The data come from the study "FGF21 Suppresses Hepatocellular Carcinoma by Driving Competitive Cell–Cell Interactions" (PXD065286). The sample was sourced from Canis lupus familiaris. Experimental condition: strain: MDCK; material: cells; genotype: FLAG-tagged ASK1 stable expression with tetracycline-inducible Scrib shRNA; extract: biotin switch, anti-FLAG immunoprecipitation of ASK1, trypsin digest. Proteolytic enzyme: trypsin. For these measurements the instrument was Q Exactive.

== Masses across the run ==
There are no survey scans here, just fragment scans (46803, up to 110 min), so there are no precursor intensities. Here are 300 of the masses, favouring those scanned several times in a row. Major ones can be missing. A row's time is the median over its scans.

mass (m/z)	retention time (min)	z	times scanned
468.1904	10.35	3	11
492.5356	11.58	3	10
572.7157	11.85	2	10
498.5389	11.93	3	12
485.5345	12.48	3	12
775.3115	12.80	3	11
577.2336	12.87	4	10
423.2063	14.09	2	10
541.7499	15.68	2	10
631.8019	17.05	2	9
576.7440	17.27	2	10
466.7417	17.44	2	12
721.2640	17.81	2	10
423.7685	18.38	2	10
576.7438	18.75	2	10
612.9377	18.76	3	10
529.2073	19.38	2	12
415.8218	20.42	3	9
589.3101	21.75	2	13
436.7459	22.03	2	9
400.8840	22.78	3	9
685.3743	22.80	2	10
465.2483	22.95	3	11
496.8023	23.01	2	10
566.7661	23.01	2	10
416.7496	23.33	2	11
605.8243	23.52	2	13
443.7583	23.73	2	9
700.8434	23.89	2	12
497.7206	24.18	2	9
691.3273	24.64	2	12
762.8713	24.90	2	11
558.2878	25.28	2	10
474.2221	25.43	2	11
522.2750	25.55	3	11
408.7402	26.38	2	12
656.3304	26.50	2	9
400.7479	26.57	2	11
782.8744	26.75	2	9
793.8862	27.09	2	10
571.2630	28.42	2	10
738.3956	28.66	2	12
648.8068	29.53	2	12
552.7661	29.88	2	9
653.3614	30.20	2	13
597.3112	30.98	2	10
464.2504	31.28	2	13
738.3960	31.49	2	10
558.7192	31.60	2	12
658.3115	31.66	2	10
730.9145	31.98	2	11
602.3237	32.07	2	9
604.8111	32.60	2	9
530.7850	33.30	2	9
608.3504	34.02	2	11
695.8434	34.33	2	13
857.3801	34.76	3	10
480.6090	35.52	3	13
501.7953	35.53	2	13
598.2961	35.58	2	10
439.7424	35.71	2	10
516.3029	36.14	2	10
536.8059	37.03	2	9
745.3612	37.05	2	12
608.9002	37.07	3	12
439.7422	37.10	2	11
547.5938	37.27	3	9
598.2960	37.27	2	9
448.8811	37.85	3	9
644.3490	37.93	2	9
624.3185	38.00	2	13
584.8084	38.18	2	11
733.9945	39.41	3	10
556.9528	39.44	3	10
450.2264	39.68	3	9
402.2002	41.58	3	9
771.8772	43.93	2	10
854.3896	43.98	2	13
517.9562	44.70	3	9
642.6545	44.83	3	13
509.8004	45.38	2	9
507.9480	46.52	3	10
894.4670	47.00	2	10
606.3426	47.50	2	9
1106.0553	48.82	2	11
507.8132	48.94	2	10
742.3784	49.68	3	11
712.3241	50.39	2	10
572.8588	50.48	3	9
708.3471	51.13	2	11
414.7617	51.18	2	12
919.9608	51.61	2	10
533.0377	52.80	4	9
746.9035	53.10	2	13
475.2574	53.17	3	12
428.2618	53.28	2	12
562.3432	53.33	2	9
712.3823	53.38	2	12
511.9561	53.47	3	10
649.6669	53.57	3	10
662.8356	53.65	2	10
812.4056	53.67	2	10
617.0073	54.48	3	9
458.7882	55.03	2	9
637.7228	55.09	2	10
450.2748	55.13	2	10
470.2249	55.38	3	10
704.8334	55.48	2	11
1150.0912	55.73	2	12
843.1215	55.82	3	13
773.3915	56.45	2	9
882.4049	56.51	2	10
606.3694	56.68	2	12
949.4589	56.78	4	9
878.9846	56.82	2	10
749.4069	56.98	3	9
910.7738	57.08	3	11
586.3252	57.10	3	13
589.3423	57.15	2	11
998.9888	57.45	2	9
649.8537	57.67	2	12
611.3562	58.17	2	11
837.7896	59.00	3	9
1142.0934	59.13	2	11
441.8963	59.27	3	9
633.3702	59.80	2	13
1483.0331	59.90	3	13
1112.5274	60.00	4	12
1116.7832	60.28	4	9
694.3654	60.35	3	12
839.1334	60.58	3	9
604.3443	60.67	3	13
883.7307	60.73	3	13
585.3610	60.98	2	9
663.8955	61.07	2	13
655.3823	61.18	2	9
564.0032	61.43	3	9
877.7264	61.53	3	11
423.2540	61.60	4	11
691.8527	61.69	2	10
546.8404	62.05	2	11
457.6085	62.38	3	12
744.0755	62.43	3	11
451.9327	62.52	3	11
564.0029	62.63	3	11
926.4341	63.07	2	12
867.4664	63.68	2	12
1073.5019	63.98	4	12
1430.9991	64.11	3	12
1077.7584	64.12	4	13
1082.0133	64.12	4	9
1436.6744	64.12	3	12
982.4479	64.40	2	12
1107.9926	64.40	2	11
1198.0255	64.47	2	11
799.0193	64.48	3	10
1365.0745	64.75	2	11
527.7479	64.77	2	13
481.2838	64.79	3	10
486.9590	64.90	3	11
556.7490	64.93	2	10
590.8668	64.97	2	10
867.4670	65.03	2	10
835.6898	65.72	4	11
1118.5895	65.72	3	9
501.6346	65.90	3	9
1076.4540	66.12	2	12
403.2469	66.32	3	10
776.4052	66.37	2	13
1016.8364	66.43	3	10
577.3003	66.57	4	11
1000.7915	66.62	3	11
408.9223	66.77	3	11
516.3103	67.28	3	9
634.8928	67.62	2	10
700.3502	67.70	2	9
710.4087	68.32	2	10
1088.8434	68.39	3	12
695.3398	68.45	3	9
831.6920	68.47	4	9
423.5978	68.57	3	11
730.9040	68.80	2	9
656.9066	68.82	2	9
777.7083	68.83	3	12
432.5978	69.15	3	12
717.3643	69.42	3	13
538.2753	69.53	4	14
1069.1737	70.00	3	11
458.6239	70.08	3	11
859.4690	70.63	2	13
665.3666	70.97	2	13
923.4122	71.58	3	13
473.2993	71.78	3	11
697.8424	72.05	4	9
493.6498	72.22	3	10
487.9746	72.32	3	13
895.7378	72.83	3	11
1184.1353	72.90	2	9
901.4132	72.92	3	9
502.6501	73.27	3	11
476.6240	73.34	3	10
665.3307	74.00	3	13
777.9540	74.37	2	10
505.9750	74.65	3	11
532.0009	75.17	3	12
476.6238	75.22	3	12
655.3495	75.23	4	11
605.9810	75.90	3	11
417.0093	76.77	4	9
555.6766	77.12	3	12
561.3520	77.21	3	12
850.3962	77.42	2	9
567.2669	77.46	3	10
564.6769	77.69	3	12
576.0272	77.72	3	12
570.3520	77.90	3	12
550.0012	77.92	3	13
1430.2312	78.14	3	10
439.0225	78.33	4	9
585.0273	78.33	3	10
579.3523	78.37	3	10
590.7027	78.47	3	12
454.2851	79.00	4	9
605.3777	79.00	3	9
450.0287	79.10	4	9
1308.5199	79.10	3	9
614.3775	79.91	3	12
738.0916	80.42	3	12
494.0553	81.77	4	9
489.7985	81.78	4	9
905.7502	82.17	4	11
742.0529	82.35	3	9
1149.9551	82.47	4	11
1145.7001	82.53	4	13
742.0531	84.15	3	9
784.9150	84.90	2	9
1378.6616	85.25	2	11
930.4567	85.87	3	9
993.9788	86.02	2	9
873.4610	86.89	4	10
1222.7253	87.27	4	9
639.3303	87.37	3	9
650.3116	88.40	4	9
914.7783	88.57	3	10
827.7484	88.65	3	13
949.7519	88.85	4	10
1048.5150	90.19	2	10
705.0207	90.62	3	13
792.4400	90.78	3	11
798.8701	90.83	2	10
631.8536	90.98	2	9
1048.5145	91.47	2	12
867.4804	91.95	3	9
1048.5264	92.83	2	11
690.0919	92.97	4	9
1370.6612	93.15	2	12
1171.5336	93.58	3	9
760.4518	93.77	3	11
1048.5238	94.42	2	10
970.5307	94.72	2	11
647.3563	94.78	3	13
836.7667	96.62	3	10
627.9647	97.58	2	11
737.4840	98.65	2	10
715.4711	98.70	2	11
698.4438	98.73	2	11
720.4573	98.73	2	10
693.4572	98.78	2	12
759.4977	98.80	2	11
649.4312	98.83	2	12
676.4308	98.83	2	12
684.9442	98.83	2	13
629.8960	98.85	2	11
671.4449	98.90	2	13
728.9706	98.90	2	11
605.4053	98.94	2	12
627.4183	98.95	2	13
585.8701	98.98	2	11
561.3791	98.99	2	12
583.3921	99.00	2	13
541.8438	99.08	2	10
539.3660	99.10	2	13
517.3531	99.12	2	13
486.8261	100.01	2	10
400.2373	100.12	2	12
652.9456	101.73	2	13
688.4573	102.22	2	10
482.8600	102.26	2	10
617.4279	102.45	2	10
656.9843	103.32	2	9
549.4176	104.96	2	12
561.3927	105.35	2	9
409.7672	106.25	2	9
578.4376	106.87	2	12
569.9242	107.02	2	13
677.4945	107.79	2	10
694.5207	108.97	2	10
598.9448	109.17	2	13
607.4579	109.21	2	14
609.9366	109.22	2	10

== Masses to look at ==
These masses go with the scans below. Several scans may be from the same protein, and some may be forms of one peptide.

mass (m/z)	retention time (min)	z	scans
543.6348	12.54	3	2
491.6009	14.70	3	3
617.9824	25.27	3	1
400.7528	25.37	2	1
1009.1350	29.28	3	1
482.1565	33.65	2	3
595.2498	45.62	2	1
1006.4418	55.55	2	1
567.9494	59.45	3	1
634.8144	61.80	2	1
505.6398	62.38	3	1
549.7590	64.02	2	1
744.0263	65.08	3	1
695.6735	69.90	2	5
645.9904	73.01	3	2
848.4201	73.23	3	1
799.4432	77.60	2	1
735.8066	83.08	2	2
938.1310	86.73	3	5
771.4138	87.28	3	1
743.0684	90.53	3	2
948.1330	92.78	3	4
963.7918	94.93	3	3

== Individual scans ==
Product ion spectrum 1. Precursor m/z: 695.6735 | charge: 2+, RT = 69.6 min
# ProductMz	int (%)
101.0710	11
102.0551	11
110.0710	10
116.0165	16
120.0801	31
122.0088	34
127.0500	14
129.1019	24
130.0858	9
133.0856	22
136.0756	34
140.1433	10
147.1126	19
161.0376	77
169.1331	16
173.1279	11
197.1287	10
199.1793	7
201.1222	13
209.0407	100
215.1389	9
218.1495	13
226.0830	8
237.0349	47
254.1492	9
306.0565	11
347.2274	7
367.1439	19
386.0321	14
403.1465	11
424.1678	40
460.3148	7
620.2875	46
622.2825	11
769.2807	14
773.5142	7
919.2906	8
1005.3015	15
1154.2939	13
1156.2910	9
Plausible peptides:
1) SC[+45.9877]C[+45.9877]SC[+45.9877]C[+45.9877]PVGC[+45.9877]AK, 0.90
Source protein: Metallothionein-1 (MT1, O19000) (or a close relative)
Peak identities:
y1-H2O: 129.1019
y1-NH3: 130.0858
y1: 147.1126
PV-CO internal: 169.1331
PV internal: 197.1287
y2-NH3: 201.1222
a2: 209.0407
y2: 218.1495
b2: 237.0349
PVG internal: 254.1492
y3: 367.1439
b3: 386.0321
C[+45.9877]PVG internal: 403.1465
y4: 424.1678
y6: 620.2875
y7: 769.2807
y9: 1005.3015
y10: 1154.2939

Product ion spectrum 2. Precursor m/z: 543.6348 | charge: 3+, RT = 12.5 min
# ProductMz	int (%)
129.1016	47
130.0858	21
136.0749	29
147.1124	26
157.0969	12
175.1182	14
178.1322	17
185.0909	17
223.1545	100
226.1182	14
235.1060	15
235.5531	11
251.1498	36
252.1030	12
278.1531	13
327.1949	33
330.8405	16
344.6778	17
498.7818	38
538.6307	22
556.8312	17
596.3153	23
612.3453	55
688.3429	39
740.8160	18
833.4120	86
Plausible peptides:
1) RRKPDTIEVQQMK, 0.90
Source protein: Ezrin (EZR, A0A8C0NG72)
Peak identities:
y1-H2O: 129.1016
y1-NH3: 130.0858
y1: 147.1124
y2: 278.1531
b5 2+: 327.1949
b8 2+: 498.7818
b10 2+: 612.3453

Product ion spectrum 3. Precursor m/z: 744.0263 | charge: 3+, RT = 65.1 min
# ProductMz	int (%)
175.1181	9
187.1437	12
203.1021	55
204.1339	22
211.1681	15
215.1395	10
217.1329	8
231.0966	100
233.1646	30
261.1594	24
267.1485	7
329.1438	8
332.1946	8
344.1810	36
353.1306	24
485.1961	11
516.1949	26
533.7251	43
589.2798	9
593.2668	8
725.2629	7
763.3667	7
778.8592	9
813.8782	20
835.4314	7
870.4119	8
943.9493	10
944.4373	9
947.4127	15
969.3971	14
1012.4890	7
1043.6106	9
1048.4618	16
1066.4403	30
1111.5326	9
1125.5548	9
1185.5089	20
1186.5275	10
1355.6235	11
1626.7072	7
Plausible peptides:
1) TELFIAAEGIHTGQFVYC[+45.9877]GK, 0.90
Source protein: Large ribosomal subunit protein uL2 (RPL8, A0A8C0MCJ3)
Peak identities:
a2: 203.1021
y2: 204.1339
b2: 231.0966
LF-CO internal: 233.1646
LF internal: 261.1594
AAEG internal: 329.1438
FIA internal: 332.1946
b3: 344.1810
y3: 353.1306
y4: 516.1949
y10 2+: 593.2668
y15 2+: 813.8782
y16 2+: 870.4119
y17 2+: 943.9493
y8: 947.4127
y9: 1048.4618
y10: 1185.5089
y12: 1355.6235

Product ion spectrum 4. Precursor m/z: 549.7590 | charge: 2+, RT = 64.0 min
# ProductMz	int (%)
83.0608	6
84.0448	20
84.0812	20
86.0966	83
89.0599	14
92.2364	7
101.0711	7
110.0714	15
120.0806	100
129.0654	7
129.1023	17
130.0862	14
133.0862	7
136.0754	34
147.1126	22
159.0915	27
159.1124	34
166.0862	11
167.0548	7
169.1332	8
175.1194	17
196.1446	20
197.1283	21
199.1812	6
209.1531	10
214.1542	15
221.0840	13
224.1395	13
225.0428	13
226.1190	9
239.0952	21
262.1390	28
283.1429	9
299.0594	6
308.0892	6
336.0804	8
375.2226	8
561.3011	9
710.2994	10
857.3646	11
Plausible peptides:
1) QLFC[+45.9877]WLDK, 0.60
2) QLFC[+45.9877]WIDK, 0.30
Mass alone cannot separate the I and L versions.
Source protein: Phosphatidylinositol transfer protein beta isoform (PITPNB, A0A8C0TUW0)
Peak identities, assuming the first:
Imm-Q-NH3: 84.0448
Imm-K-NH3: 84.0812
Imm-L/I: 86.0966
a1: 101.0711
Imm-F: 120.0806
y1-H2O: 129.1023
y1-NH3: 130.0862
y1: 147.1126
Imm-W: 159.0915
a2: 214.1542
b2-H2O: 224.1395
y2: 262.1390
C[+45.9877]W-CO internal: 308.0892
C[+45.9877]W internal: 336.0804
y3: 375.2226
y4: 561.3011
y5: 710.2994
y6: 857.3646

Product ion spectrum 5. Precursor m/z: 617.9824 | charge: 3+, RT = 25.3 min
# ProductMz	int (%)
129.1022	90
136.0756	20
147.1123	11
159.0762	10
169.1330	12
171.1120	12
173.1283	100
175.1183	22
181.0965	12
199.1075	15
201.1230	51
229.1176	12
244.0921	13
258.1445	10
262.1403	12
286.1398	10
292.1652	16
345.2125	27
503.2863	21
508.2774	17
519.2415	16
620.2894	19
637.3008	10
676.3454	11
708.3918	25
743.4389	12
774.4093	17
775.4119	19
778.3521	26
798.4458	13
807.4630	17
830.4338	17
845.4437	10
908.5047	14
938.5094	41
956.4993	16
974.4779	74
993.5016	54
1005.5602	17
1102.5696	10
Plausible peptides:
1) SLTGVEYKPVSATGAEDK, 0.90
Source protein: Bifunctional glutamate/proline--tRNA ligase (EPRS1, A0A8P0SFT2)
Peak identities:
y1-H2O: 129.1022
Imm-Y: 136.0756
y1: 147.1123
a2: 173.1283
b2: 201.1230
TGV internal: 258.1445
y2: 262.1403
GVE internal: 286.1398
y5: 519.2415
y6: 620.2894
y8: 778.3521
y10: 974.4779
y11: 1102.5696

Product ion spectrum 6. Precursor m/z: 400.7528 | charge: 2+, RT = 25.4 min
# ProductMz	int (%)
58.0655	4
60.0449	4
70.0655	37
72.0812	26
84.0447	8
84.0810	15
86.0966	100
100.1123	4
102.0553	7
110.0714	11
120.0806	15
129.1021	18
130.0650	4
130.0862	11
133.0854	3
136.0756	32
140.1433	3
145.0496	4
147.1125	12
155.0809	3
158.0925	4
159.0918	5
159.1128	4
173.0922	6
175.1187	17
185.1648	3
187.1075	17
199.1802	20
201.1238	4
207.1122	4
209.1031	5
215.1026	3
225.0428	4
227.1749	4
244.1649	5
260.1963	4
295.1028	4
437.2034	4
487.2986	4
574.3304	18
Plausible peptides:
1) LLSVNVR, 0.90
Source protein: Bifunctional glutamate/proline--tRNA ligase (EPRS1, A0A8P0SFT2)
Peak identities:
Imm-S: 60.0449
Imm-V: 72.0812
Imm-L/I: 86.0966
y1-NH3: 158.0925
SV-CO internal: 159.1128
y1: 175.1187
SV internal: 187.1075
a2: 199.1802
LS internal: 201.1238
b2: 227.1749
y4: 487.2986
y5: 574.3304

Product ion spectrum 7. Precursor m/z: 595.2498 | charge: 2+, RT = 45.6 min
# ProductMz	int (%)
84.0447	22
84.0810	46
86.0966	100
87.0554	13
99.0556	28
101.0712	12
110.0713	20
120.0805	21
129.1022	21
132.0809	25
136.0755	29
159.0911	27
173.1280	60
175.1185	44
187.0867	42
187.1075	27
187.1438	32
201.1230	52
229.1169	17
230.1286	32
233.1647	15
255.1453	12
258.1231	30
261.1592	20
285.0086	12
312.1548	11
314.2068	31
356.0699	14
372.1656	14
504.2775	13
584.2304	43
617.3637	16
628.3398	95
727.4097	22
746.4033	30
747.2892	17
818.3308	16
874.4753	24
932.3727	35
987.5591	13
Plausible peptides:
1) AWNAYPYC[+45.9877]R, 0.90
Source protein: Phosphatidylinositol transfer protein beta isoform (PITPNB, A0A8C0TUW0)
Peak identities:
Imm-N: 87.0554
Imm-Y: 136.0755
Imm-W: 159.0911
y1: 175.1185
a2: 230.1286
b2: 258.1231
b3: 372.1656
y4: 584.2304
y5: 747.2892
y6: 818.3308
y7: 932.3727
Probably mixed in: SILFVPTSAPR (2+, m/z 594.34): b2 201.1230, b3 314.2068, y6 628.3398, y7 727.4097, y8 874.4753, y9 987.5591

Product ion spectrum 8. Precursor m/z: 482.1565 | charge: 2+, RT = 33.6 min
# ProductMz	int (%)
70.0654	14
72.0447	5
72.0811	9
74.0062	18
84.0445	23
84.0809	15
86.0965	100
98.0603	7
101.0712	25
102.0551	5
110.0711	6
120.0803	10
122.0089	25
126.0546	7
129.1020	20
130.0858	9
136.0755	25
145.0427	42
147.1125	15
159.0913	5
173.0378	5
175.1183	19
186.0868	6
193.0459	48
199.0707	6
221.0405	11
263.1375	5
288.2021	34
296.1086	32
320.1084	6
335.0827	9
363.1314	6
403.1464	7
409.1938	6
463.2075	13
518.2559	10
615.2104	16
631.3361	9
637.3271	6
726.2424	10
Plausible peptides:
1) C[+45.9877]AQGC[+45.9877]IC[+45.9877]K, 0.90
Source protein: Metallothionein-1 (MT1, O19000) (or a close relative)
Peak identities:
Imm-Q-NH3: 84.0445
Imm-K-NH3: 84.0809
Imm-L/I: 86.0965
Imm-Q: 101.0712
a1: 122.0089
y1-H2O: 129.1020
y1-NH3: 130.0858
y1: 147.1125
QG internal: 186.0868
a2: 193.0459
b2: 221.0405
y2: 296.1086
GC[+45.9877]I internal: 320.1084
QGC[+45.9877] internal: 335.0827
y3: 409.1938
y5: 615.2104
y6-NH3: 726.2424

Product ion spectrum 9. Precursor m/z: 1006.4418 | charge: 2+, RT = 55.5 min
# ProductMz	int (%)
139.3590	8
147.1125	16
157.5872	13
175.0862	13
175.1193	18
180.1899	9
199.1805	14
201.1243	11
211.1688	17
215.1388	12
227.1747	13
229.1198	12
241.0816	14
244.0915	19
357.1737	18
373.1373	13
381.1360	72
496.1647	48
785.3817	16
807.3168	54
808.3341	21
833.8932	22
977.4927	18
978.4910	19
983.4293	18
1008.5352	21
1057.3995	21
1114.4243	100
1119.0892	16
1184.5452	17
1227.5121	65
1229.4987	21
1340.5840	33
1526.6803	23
Plausible peptides:
1) LDQEDALLGSYPVDDGC[+45.9877]R, 0.90
Source protein: Tubulin-folding cofactor B (TBCB, A0A8P0N931)
Peak identities:
y1: 175.1193
LL-CO internal: 199.1805
a2: 201.1243
LL internal: 227.1747
b2: 229.1198
DQ internal: 244.0915
b3: 357.1737
DQE internal: 373.1373
y3: 381.1360
y4: 496.1647
b7: 785.3817
y7: 807.3168
y9: 1057.3995
y10: 1114.4243
y11: 1227.5121
y12: 1340.5840
y14: 1526.6803

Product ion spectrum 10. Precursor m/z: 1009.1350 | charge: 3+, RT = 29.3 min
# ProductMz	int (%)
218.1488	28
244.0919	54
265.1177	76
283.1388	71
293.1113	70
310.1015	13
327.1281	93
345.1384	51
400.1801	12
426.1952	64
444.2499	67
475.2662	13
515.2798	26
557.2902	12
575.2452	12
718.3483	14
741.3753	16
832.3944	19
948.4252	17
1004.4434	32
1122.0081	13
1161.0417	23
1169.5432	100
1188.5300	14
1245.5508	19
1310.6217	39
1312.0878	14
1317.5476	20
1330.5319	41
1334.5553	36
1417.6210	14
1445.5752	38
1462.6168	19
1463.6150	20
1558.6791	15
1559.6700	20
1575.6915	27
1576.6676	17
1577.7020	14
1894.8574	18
Plausible peptides:
1) EYIPGQPPLSQSSHSTAGSESSGPEAPEAK, 0.90
Source protein: Bifunctional glutamate/proline--tRNA ligase (EPRS1, A0A8P0SFT2)
Peak identities:
y2: 218.1488
a2: 265.1177
PGQ internal: 283.1388
b2: 293.1113
AGSE internal: 345.1384
y5: 515.2798
y7: 741.3753
y24 2+: 1169.5432
y12: 1188.5300
y13: 1245.5508
y15: 1417.6210

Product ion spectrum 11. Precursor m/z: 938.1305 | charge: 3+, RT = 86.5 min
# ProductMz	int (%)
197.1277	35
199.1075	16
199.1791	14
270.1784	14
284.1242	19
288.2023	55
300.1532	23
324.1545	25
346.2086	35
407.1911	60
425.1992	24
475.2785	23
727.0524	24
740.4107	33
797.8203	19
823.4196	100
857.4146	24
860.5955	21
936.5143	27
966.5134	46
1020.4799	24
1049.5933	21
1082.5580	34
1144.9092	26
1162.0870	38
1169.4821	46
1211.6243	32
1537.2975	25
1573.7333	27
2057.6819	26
Plausible peptides:
1) EGILSDEIYC[+45.9877]PPETAVLLGSYAVQAK, 0.90
Source protein: Ezrin (EZR, A0A8C0NG72)
Peak identities:
b3: 300.1532
PPE internal: 324.1545
y3: 346.2086
PPET internal: 425.1992
y8: 823.4196
b8: 857.4146
y9: 936.5143
b9: 1020.4799
y10: 1049.5933
b10: 1169.4821

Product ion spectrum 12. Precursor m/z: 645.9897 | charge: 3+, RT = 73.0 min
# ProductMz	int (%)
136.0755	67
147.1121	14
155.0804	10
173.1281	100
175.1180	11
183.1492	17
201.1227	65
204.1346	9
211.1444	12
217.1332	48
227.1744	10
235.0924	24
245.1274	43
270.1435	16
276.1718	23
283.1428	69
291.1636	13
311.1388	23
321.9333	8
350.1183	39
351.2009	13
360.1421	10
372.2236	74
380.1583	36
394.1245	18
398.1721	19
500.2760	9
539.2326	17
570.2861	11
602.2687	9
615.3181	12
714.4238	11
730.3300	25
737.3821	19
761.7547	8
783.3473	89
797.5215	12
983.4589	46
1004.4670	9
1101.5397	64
Plausible peptides:
1) SLC[+45.9877]IPFKPLC[+45.9877]ELQPGAK, 0.90
Source protein: Bifunctional glutamate/proline--tRNA ligase (EPRS1, A0A8P0SFT2)
Peak identities:
y1: 147.1121
a2: 173.1281
b2: 201.1227
b3: 350.1183
C[+45.9877]IP internal: 360.1421
y4: 372.2236
y5: 500.2760
PLC[+45.9877]EL internal: 602.2687
y11 2+: 615.3181
y13 2+: 737.3821
y10: 1101.5397

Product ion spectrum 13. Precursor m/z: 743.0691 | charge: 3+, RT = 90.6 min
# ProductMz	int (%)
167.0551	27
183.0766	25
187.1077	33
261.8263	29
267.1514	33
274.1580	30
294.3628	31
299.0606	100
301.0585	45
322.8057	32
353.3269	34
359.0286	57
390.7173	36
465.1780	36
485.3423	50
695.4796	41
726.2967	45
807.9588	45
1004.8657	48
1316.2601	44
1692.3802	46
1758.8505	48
Plausible peptides:
1) VSVTFDPFC[+45.9877]YLTLPLPLKK, 0.60
Source protein: Ubiquitin carboxyl-terminal hydrolase (USP4, A0A8C0NH91), if the peptide is right
Peak identities:
b2: 187.1077
y4: 485.3423
y6: 695.4796

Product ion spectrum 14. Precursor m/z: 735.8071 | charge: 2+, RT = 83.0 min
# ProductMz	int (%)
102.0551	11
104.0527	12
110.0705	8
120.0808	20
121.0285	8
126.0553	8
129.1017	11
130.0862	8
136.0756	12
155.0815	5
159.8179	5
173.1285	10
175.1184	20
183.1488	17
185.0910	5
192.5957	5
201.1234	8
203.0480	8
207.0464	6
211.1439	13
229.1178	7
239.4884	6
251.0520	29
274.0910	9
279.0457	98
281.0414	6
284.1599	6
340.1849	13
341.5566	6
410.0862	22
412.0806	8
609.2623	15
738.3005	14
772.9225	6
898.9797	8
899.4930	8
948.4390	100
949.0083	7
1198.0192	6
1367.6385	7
Plausible peptides:
1) C[+45.9877]EMIPIEWVC[+45.9877]R, 0.90
Source protein: Bifunctional phosphoribosylaminoimidazole carboxylase/phosphoribosylaminoimidazole succinocarboxamide synthetase (CRACD, A0A8C0SWT6)
Peak identities:
Imm-E: 102.0551
Imm-M: 104.0527
y1: 175.1184
IP-CO internal: 183.1488
IP internal: 211.1439
a2: 251.0520
b2: 279.0457
PIE internal: 340.1849
b3: 410.0862
y4: 609.2623
y5: 738.3005
y7: 948.4390

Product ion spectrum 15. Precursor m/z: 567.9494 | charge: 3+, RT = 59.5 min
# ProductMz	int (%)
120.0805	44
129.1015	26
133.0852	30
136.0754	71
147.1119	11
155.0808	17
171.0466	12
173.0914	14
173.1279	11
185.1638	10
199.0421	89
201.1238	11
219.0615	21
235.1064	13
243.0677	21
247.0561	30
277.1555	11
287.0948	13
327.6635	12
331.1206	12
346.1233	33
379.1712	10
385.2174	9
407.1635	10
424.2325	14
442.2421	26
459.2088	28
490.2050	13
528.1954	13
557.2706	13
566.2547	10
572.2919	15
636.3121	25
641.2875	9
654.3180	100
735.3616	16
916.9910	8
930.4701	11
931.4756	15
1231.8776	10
Plausible peptides:
1) EAPC[+45.9877]VLIYIPDGHTK, 0.90
Source protein: Bifunctional glutamate/proline--tRNA ligase (EPRS1, A0A8P0SFT2)
Peak identities:
y1-H2O: 129.1015
Imm-Y: 136.0754
y1: 147.1119
a2: 173.0914
y6 2+: 327.6635
PC[+45.9877]V internal: 346.1233
y3: 385.2174
PDGH internal: 407.1635
y4-H2O: 424.2325
y4: 442.2421
PC[+45.9877]VL internal: 459.2088
b5-H2O: 528.1954
y5: 557.2706
PC[+45.9877]VLI internal: 572.2919
y6-H2O: 636.3121
b6-H2O: 641.2875
y6: 654.3180
y8: 930.4701

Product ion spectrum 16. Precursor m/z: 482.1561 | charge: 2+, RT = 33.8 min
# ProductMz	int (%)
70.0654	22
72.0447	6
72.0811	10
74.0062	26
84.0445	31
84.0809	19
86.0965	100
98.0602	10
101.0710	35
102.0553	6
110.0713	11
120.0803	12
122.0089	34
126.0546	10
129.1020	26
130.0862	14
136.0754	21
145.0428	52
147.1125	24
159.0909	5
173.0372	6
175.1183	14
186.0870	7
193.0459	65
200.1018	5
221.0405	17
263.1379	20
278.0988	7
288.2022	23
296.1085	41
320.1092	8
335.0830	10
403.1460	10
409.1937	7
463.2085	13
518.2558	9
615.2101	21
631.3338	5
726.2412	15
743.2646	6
The same precursor as scan 8 and at about the same time. Recurring here: scan 8's b2, y1, y2, y3 and y5.
Plausible peptides:
1) C[+45.9877]AQGC[+45.9877]IC[+45.9877]K, 0.90
Source protein: Metallothionein-1 (MT1, O19000) (or a close relative)
Peak identities:
Imm-Q-NH3: 84.0445
Imm-K-NH3: 84.0809
Imm-L/I: 86.0965
Imm-Q: 101.0710
a1: 122.0089
y1-H2O: 129.1020
y1-NH3: 130.0862
y1: 147.1125
QG internal: 186.0870
a2: 193.0459
AQ internal: 200.1018
b2: 221.0405
y2-H2O: 278.0988
y2: 296.1085
GC[+45.9877]I internal: 320.1092
QGC[+45.9877] internal: 335.0830
y3: 409.1937
y5: 615.2101
y6-NH3: 726.2412
y6: 743.2646

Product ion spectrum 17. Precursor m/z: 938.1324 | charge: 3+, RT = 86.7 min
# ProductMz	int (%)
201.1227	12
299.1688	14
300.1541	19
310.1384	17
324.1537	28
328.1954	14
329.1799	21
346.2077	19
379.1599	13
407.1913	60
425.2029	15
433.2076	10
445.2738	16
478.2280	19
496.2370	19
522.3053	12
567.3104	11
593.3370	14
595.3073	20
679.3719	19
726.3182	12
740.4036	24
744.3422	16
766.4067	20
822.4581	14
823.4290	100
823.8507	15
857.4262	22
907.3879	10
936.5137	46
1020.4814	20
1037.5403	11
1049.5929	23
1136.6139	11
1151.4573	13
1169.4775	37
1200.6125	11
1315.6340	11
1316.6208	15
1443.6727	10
Same precursor as scan 11 and at about the same time. The peaks in common include that scan's b3, b8, b9, b10, y3, y8, y9 and y10.
Plausible peptides:
1) EGILSDEIYC[+45.9877]PPETAVLLGSYAVQAK, 0.90
Source protein: Ezrin (EZR, A0A8C0NG72)
Peak identities:
y2-NH3: 201.1227
AVQ internal: 299.1688
b3: 300.1541
PPE internal: 324.1537
y3-H2O: 328.1954
y3-NH3: 329.1799
y3: 346.2077
GSYA internal: 379.1599
PPET internal: 425.2029
y4: 445.2738
PPETA internal: 496.2370
PPETAV internal: 595.3073
y6: 679.3719
b7-H2O: 726.3182
b7: 744.3422
y7: 766.4067
y16 2+: 822.4581
y8: 823.4290
b8: 857.4262
y9: 936.5137
b9: 1020.4814
y10: 1049.5929
b10-H2O: 1151.4573
b10: 1169.4775

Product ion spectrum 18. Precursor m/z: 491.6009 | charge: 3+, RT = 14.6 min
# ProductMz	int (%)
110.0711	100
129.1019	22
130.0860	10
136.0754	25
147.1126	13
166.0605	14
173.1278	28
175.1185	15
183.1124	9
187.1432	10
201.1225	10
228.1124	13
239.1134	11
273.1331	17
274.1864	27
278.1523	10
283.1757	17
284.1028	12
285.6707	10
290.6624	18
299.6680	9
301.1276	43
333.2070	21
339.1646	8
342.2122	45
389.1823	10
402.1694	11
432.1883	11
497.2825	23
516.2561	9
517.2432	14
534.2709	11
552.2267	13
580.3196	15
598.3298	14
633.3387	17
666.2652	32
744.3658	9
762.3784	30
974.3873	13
Plausible peptides:
1) RKPDTIEVQQMK, 0.99
Source protein: Ezrin (EZR, A0A8C0NG72)
Peak identities:
y1-H2O: 129.1019
y1-NH3: 130.0860
y1: 147.1126
y2: 278.1523
b5-H2O 2+: 290.6624
b5 2+: 299.6680
y3-NH3: 389.1823
b4: 497.2825
y4-H2O: 516.2561
y4-NH3: 517.2432
y4: 534.2709
b5-H2O: 580.3196
b5: 598.3298
y5: 633.3387
y6-H2O: 744.3658
y6: 762.3784

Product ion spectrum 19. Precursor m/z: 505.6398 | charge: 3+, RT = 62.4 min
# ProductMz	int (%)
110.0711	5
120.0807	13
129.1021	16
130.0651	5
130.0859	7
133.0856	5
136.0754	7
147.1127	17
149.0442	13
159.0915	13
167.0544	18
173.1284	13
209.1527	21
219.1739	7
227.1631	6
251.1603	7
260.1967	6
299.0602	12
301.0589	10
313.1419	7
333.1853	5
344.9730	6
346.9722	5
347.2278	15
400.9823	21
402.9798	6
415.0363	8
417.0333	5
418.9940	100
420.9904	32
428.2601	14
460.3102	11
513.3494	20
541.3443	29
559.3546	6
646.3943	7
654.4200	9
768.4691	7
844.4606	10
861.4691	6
Plausible peptides:
1) LRASILNTWISLK, 0.99
Source protein: Bifunctional phosphoribosylaminoimidazole carboxylase/phosphoribosylaminoimidazole succinocarboxamide synthetase (CRACD, A0A8C0SWT6)
Peak identities:
y1-H2O: 129.1021
y1-NH3: 130.0859
y1: 147.1127
Imm-W: 159.0915
y2: 260.1967
y3: 347.2278
b4: 428.2601
y4: 460.3102
a5: 513.3494
b5: 541.3443
y5: 646.3943
b6: 654.4200
b7: 768.4691
y7-NH3: 844.4606
y7: 861.4691

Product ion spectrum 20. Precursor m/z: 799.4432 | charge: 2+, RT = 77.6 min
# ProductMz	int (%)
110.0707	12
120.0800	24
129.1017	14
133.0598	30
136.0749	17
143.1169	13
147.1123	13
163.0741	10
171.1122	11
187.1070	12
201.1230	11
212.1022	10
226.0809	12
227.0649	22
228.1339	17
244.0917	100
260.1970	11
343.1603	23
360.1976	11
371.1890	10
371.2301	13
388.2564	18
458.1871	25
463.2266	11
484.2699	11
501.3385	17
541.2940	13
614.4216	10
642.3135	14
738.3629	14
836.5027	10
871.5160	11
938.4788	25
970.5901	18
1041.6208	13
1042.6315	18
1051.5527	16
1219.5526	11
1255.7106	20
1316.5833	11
Plausible peptides:
1) DQVDVAVQELLQLK, 0.99
Source protein: Bifunctional glutamate/proline--tRNA ligase (EPRS1, A0A8P0SFT2)
Peak identities:
y1-H2O: 129.1017
VA-CO internal: 143.1169
y1: 147.1123
VA internal: 171.1122
b2-H2O: 226.0809
b2-NH3: 227.0649
QV internal: 228.1339
b2: 244.0917
y2: 260.1970
b3: 343.1603
QEL internal: 371.1890
y3-NH3: 371.2301
y3: 388.2564
b4: 458.1871
y4: 501.3385
y5: 614.4216
y7: 871.5160
y8: 970.5901
y9: 1041.6208
y11: 1255.7106

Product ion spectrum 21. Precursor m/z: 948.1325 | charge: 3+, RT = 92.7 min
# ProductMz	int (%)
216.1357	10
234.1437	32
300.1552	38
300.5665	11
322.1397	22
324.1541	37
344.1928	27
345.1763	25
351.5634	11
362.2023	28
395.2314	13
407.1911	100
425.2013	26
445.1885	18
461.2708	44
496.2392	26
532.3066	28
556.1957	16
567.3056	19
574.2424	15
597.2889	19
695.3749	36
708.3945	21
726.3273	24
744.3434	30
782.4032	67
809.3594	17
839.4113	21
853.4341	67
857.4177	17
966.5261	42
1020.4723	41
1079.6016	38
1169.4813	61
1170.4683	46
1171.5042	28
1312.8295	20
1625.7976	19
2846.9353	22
Plausible peptides:
1) EGILSDEIYC[+45.9877]PPETAVLLASYAVQSK, 0.90
Source protein: a variant or close relative of Ezrin (EZR, A0A8C0NG72)
Peak identities:
y2-H2O: 216.1357
y2: 234.1437
b3: 300.1552
ASY internal: 322.1397
PPE internal: 324.1541
y3-H2O: 344.1928
y3-NH3: 345.1763
y3: 362.2023
b4-H2O: 395.2314
PPET internal: 425.2013
LSDE internal: 445.1885
y4: 461.2708
PPETA internal: 496.2392
y5: 532.3066
b6-H2O: 597.2889
y6: 695.3749
b7-H2O: 726.3273
b7: 744.3434
y7: 782.4032
b8-H2O: 839.4113
y8: 853.4341
b8: 857.4177
y9: 966.5261
b9: 1020.4723
y10: 1079.6016
b10: 1169.4813

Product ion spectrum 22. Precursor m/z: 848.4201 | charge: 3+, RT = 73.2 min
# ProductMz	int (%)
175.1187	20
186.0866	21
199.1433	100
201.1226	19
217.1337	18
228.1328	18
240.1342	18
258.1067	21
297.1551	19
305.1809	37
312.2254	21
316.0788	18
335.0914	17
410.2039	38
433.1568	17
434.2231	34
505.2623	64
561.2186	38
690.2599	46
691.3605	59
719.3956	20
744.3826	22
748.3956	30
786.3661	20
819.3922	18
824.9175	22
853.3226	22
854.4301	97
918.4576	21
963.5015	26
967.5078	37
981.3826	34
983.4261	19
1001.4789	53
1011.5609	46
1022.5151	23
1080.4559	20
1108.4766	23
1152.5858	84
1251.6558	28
Plausible peptides:
1) VVLPC[+45.9877]SVQEYQVGQLYSVAEASK, 0.90
Source protein: Phosphatidylinositol transfer protein beta isoform (PITPNB, A0A8C0TUW0)
Peak identities:
GQ internal: 186.0866
b2: 199.1433
VQ internal: 228.1328
QE internal: 258.1067
y3: 305.1809
b3: 312.2254
PC[+45.9877]SV internal: 433.1568
y4: 434.2231
y5: 505.2623
PC[+45.9877]SVQ internal: 561.2186
PC[+45.9877]SVQE internal: 690.2599
y7: 691.3605
b7: 744.3826
y8: 854.4301
y9: 967.5078
b9: 1001.4789
y11: 1152.5858
y12: 1251.6558

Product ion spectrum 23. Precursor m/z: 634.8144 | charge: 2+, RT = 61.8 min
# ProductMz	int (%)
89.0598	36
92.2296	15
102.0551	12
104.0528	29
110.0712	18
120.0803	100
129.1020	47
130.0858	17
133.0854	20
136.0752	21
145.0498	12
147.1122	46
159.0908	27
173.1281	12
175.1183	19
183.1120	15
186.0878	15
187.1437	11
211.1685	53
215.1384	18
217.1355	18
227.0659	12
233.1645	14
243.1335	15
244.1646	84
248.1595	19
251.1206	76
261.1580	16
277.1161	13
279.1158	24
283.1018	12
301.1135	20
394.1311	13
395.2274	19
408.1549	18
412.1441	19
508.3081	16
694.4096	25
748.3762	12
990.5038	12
Plausible peptides:
1) MFEIIFEDPK, 0.98
Source protein: Bifunctional glutamate/proline--tRNA ligase (EPRS1, A0A8P0SFT2)
Peak identities:
Imm-E: 102.0551
Imm-M: 104.0528
Imm-F: 120.0803
y1-H2O: 129.1020
y1-NH3: 130.0858
y1: 147.1122
EI-CO internal: 215.1384
IF-CO internal: 233.1645
EI internal: 243.1335
y2: 244.1646
a2: 251.1206
IF internal: 261.1580
FE internal: 277.1161
b2: 279.1158
b3: 408.1549
y6: 748.3762
y8: 990.5038
Probably mixed in: QDGQFSVLFTK (2+, m/z 635.33): y2 248.1595, b3 301.1135, y3 395.2274, y4 508.3081, y6 694.4096

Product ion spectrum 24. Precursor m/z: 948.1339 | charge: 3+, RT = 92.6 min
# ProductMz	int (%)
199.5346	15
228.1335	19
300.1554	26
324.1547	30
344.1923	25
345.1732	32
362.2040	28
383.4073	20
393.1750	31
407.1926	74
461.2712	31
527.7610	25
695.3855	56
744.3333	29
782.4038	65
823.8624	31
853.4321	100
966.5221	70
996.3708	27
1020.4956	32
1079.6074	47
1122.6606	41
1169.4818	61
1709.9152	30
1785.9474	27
The same precursor as scan 21 and at about the same time. Shared peaks include scan 21's b9, b10, y3, y4, y7, y8, y9 and y10.
Plausible peptides:
1) EGILSDEIYC[+45.9877]PPETAVLLASYAVQSK, 0.90
Source protein: a variant or close relative of Ezrin (EZR, A0A8C0NG72)
Peak identities:
VQ internal: 228.1335
b3: 300.1554
PPE internal: 324.1547
y3-H2O: 344.1923
y3-NH3: 345.1732
y3: 362.2040
ASYA internal: 393.1750
y4: 461.2712
b7: 744.3333
y7: 782.4038
y8: 853.4321
y9: 966.5221
b9: 1020.4956
y10: 1079.6074
b10: 1169.4818

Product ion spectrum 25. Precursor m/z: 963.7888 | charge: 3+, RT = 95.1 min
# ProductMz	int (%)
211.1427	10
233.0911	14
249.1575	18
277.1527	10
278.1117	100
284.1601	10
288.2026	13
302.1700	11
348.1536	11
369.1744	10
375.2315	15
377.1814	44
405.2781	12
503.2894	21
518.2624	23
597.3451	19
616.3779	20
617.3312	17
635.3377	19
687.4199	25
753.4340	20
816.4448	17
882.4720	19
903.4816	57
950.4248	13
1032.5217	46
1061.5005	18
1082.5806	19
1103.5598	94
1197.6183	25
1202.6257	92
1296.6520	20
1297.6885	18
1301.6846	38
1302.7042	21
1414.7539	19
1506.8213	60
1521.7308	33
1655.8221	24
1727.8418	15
Plausible peptides:
1) YNVYPTYDFAC[+45.9877]PIVDSIEGVTHALR, 0.90
Source protein: Bifunctional glutamate/proline--tRNA ligase (EPRS1, A0A8P0SFT2)
Peak identities:
b2: 278.1117
y2: 288.2026
b3: 377.1814
y5: 597.3451
y7: 753.4340
y8: 882.4720
y10: 1082.5806
y11: 1197.6183
y14: 1506.8213
y15: 1655.8221

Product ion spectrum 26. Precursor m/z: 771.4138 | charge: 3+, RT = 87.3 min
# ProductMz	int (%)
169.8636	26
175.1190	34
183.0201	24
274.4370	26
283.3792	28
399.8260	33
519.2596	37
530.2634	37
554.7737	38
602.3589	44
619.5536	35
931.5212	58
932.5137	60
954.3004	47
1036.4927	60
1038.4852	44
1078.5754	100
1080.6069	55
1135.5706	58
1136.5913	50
Plausible peptides:
1) ENILHVSENVVFTDINSILR, 0.90
Source protein: Bifunctional glutamate/proline--tRNA ligase (EPRS1, A0A8P0SFT2)
Peak identities:
y1: 175.1190
y5: 602.3589
y8: 931.5212
b9: 1036.4927
y9: 1078.5754
b10: 1135.5706

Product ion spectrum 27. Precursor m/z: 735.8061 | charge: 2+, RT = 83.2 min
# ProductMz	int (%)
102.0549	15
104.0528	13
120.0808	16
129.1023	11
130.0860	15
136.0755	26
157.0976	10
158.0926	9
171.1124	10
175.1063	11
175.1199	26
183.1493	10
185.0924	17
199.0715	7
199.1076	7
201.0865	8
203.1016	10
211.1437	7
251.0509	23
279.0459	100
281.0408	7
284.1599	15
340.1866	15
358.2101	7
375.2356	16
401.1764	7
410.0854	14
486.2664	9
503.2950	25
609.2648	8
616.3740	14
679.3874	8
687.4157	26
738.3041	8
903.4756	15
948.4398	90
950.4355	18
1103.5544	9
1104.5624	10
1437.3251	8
Same precursor as scan 14 and at about the same time. Shared peaks include that scan's b2, b3, y1, y4, y5 and y7.
Plausible peptides:
1) C[+45.9877]EMIPIEWVC[+45.9877]R, 0.90
Source protein: Bifunctional phosphoribosylaminoimidazole carboxylase/phosphoribosylaminoimidazole succinocarboxamide synthetase (CRACD, A0A8C0SWT6)
Peak identities:
Imm-E: 102.0549
Imm-M: 104.0528
y1-NH3: 158.0926
y1: 175.1199
IP-CO internal: 183.1493
IP internal: 211.1437
a2: 251.0509
b2: 279.0459
PIE internal: 340.1866
b3: 410.0854
y4: 609.2648
y5: 738.3041
y7: 948.4398

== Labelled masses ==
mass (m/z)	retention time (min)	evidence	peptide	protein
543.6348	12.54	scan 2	RRKPDTIEVQQMK	EZR
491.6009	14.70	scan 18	RKPDTIEVQQMK	EZR
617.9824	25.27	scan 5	SLTGVEYKPVSATGAEDK	EPRS1
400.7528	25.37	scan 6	LLSVNVR	EPRS1
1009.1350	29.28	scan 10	EYIPGQPPLSQSSHSTAGSESSGPEAPEAK	EPRS1
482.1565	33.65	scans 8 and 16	C[+45.9877]AQGC[+45.9877]IC[+45.9877]K	MT1 (or a close relative)
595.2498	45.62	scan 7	AWNAYPYC[+45.9877]R	PITPNB
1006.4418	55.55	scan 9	LDQEDALLGSYPVDDGC[+45.9877]R	TBCB
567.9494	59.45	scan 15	EAPC[+45.9877]VLIYIPDGHTK	EPRS1
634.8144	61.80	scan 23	MFEIIFEDPK	EPRS1
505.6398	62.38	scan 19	LRASILNTWISLK	CRACD
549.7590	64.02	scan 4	QLFC[+45.9877]WLDK (I or L uncertain)	PITPNB
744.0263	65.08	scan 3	TELFIAAEGIHTGQFVYC[+45.9877]GK	RPL8
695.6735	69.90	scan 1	SC[+45.9877]C[+45.9877]SC[+45.9877]C[+45.9877]PVGC[+45.9877]AK	MT1 (or a close relative)
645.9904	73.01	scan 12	SLC[+45.9877]IPFKPLC[+45.9877]ELQPGAK	EPRS1
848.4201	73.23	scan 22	VVLPC[+45.9877]SVQEYQVGQLYSVAEASK	PITPNB
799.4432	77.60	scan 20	DQVDVAVQELLQLK	EPRS1
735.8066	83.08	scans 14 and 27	C[+45.9877]EMIPIEWVC[+45.9877]R	CRACD
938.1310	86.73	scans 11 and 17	EGILSDEIYC[+45.9877]PPETAVLLGSYAVQAK	EZR
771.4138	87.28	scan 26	ENILHVSENVVFTDINSILR	EPRS1
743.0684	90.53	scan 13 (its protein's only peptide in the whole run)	VSVTFDPFC[+45.9877]YLTLPLPLKK (uncertain)	USP4, if the peptide is right (rests on one peptide)
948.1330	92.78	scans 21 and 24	EGILSDEIYC[+45.9877]PPETAVLLASYAVQSK	a variant or close relative of EZR
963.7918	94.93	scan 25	YNVYPTYDFAC[+45.9877]PIVDSIEGVTHALR	EPRS1

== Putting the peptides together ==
- Scans 1, 8 and 16: 2 peptides of Metallothionein-1 (MT1, O19000). These scans cover residues 32-51 of its 61 residues. Each could also come from a close relative.
- Scans 2, 11, 17, 18, 21 and 24: 4 peptides of Ezrin (EZR, A0A8C0NG72) or of its close relatives.
- Scans 4, 7 and 22: 3 peptides of Phosphatidylinositol transfer protein beta isoform (PITPNB, A0A8C0TUW0). These scans cover residues 9-31, 87-95 and 227-234 of its 271 residues.
- Scans 5, 6, 10, 12, 15, 20, 23, 25 and 26: 9 peptides of Bifunctional glutamate/proline--tRNA ligase (EPRS1, A0A8P0SFT2). These scans cover residues 37-56, 371-395, 694-708, 870-899, 923-936, 941-958, 1248-1257, 1331-1337 and 1475-1491 of its 1509 residues.
- Scans 14, 19 and 27: 2 peptides of Bifunctional phosphoribosylaminoimidazole carboxylase/phosphoribosylaminoimidazole succinocarboxamide synthetase (CRACD, A0A8C0SWT6). These scans cover residues 1735-1745 and 2046-2058 of its 2069 residues.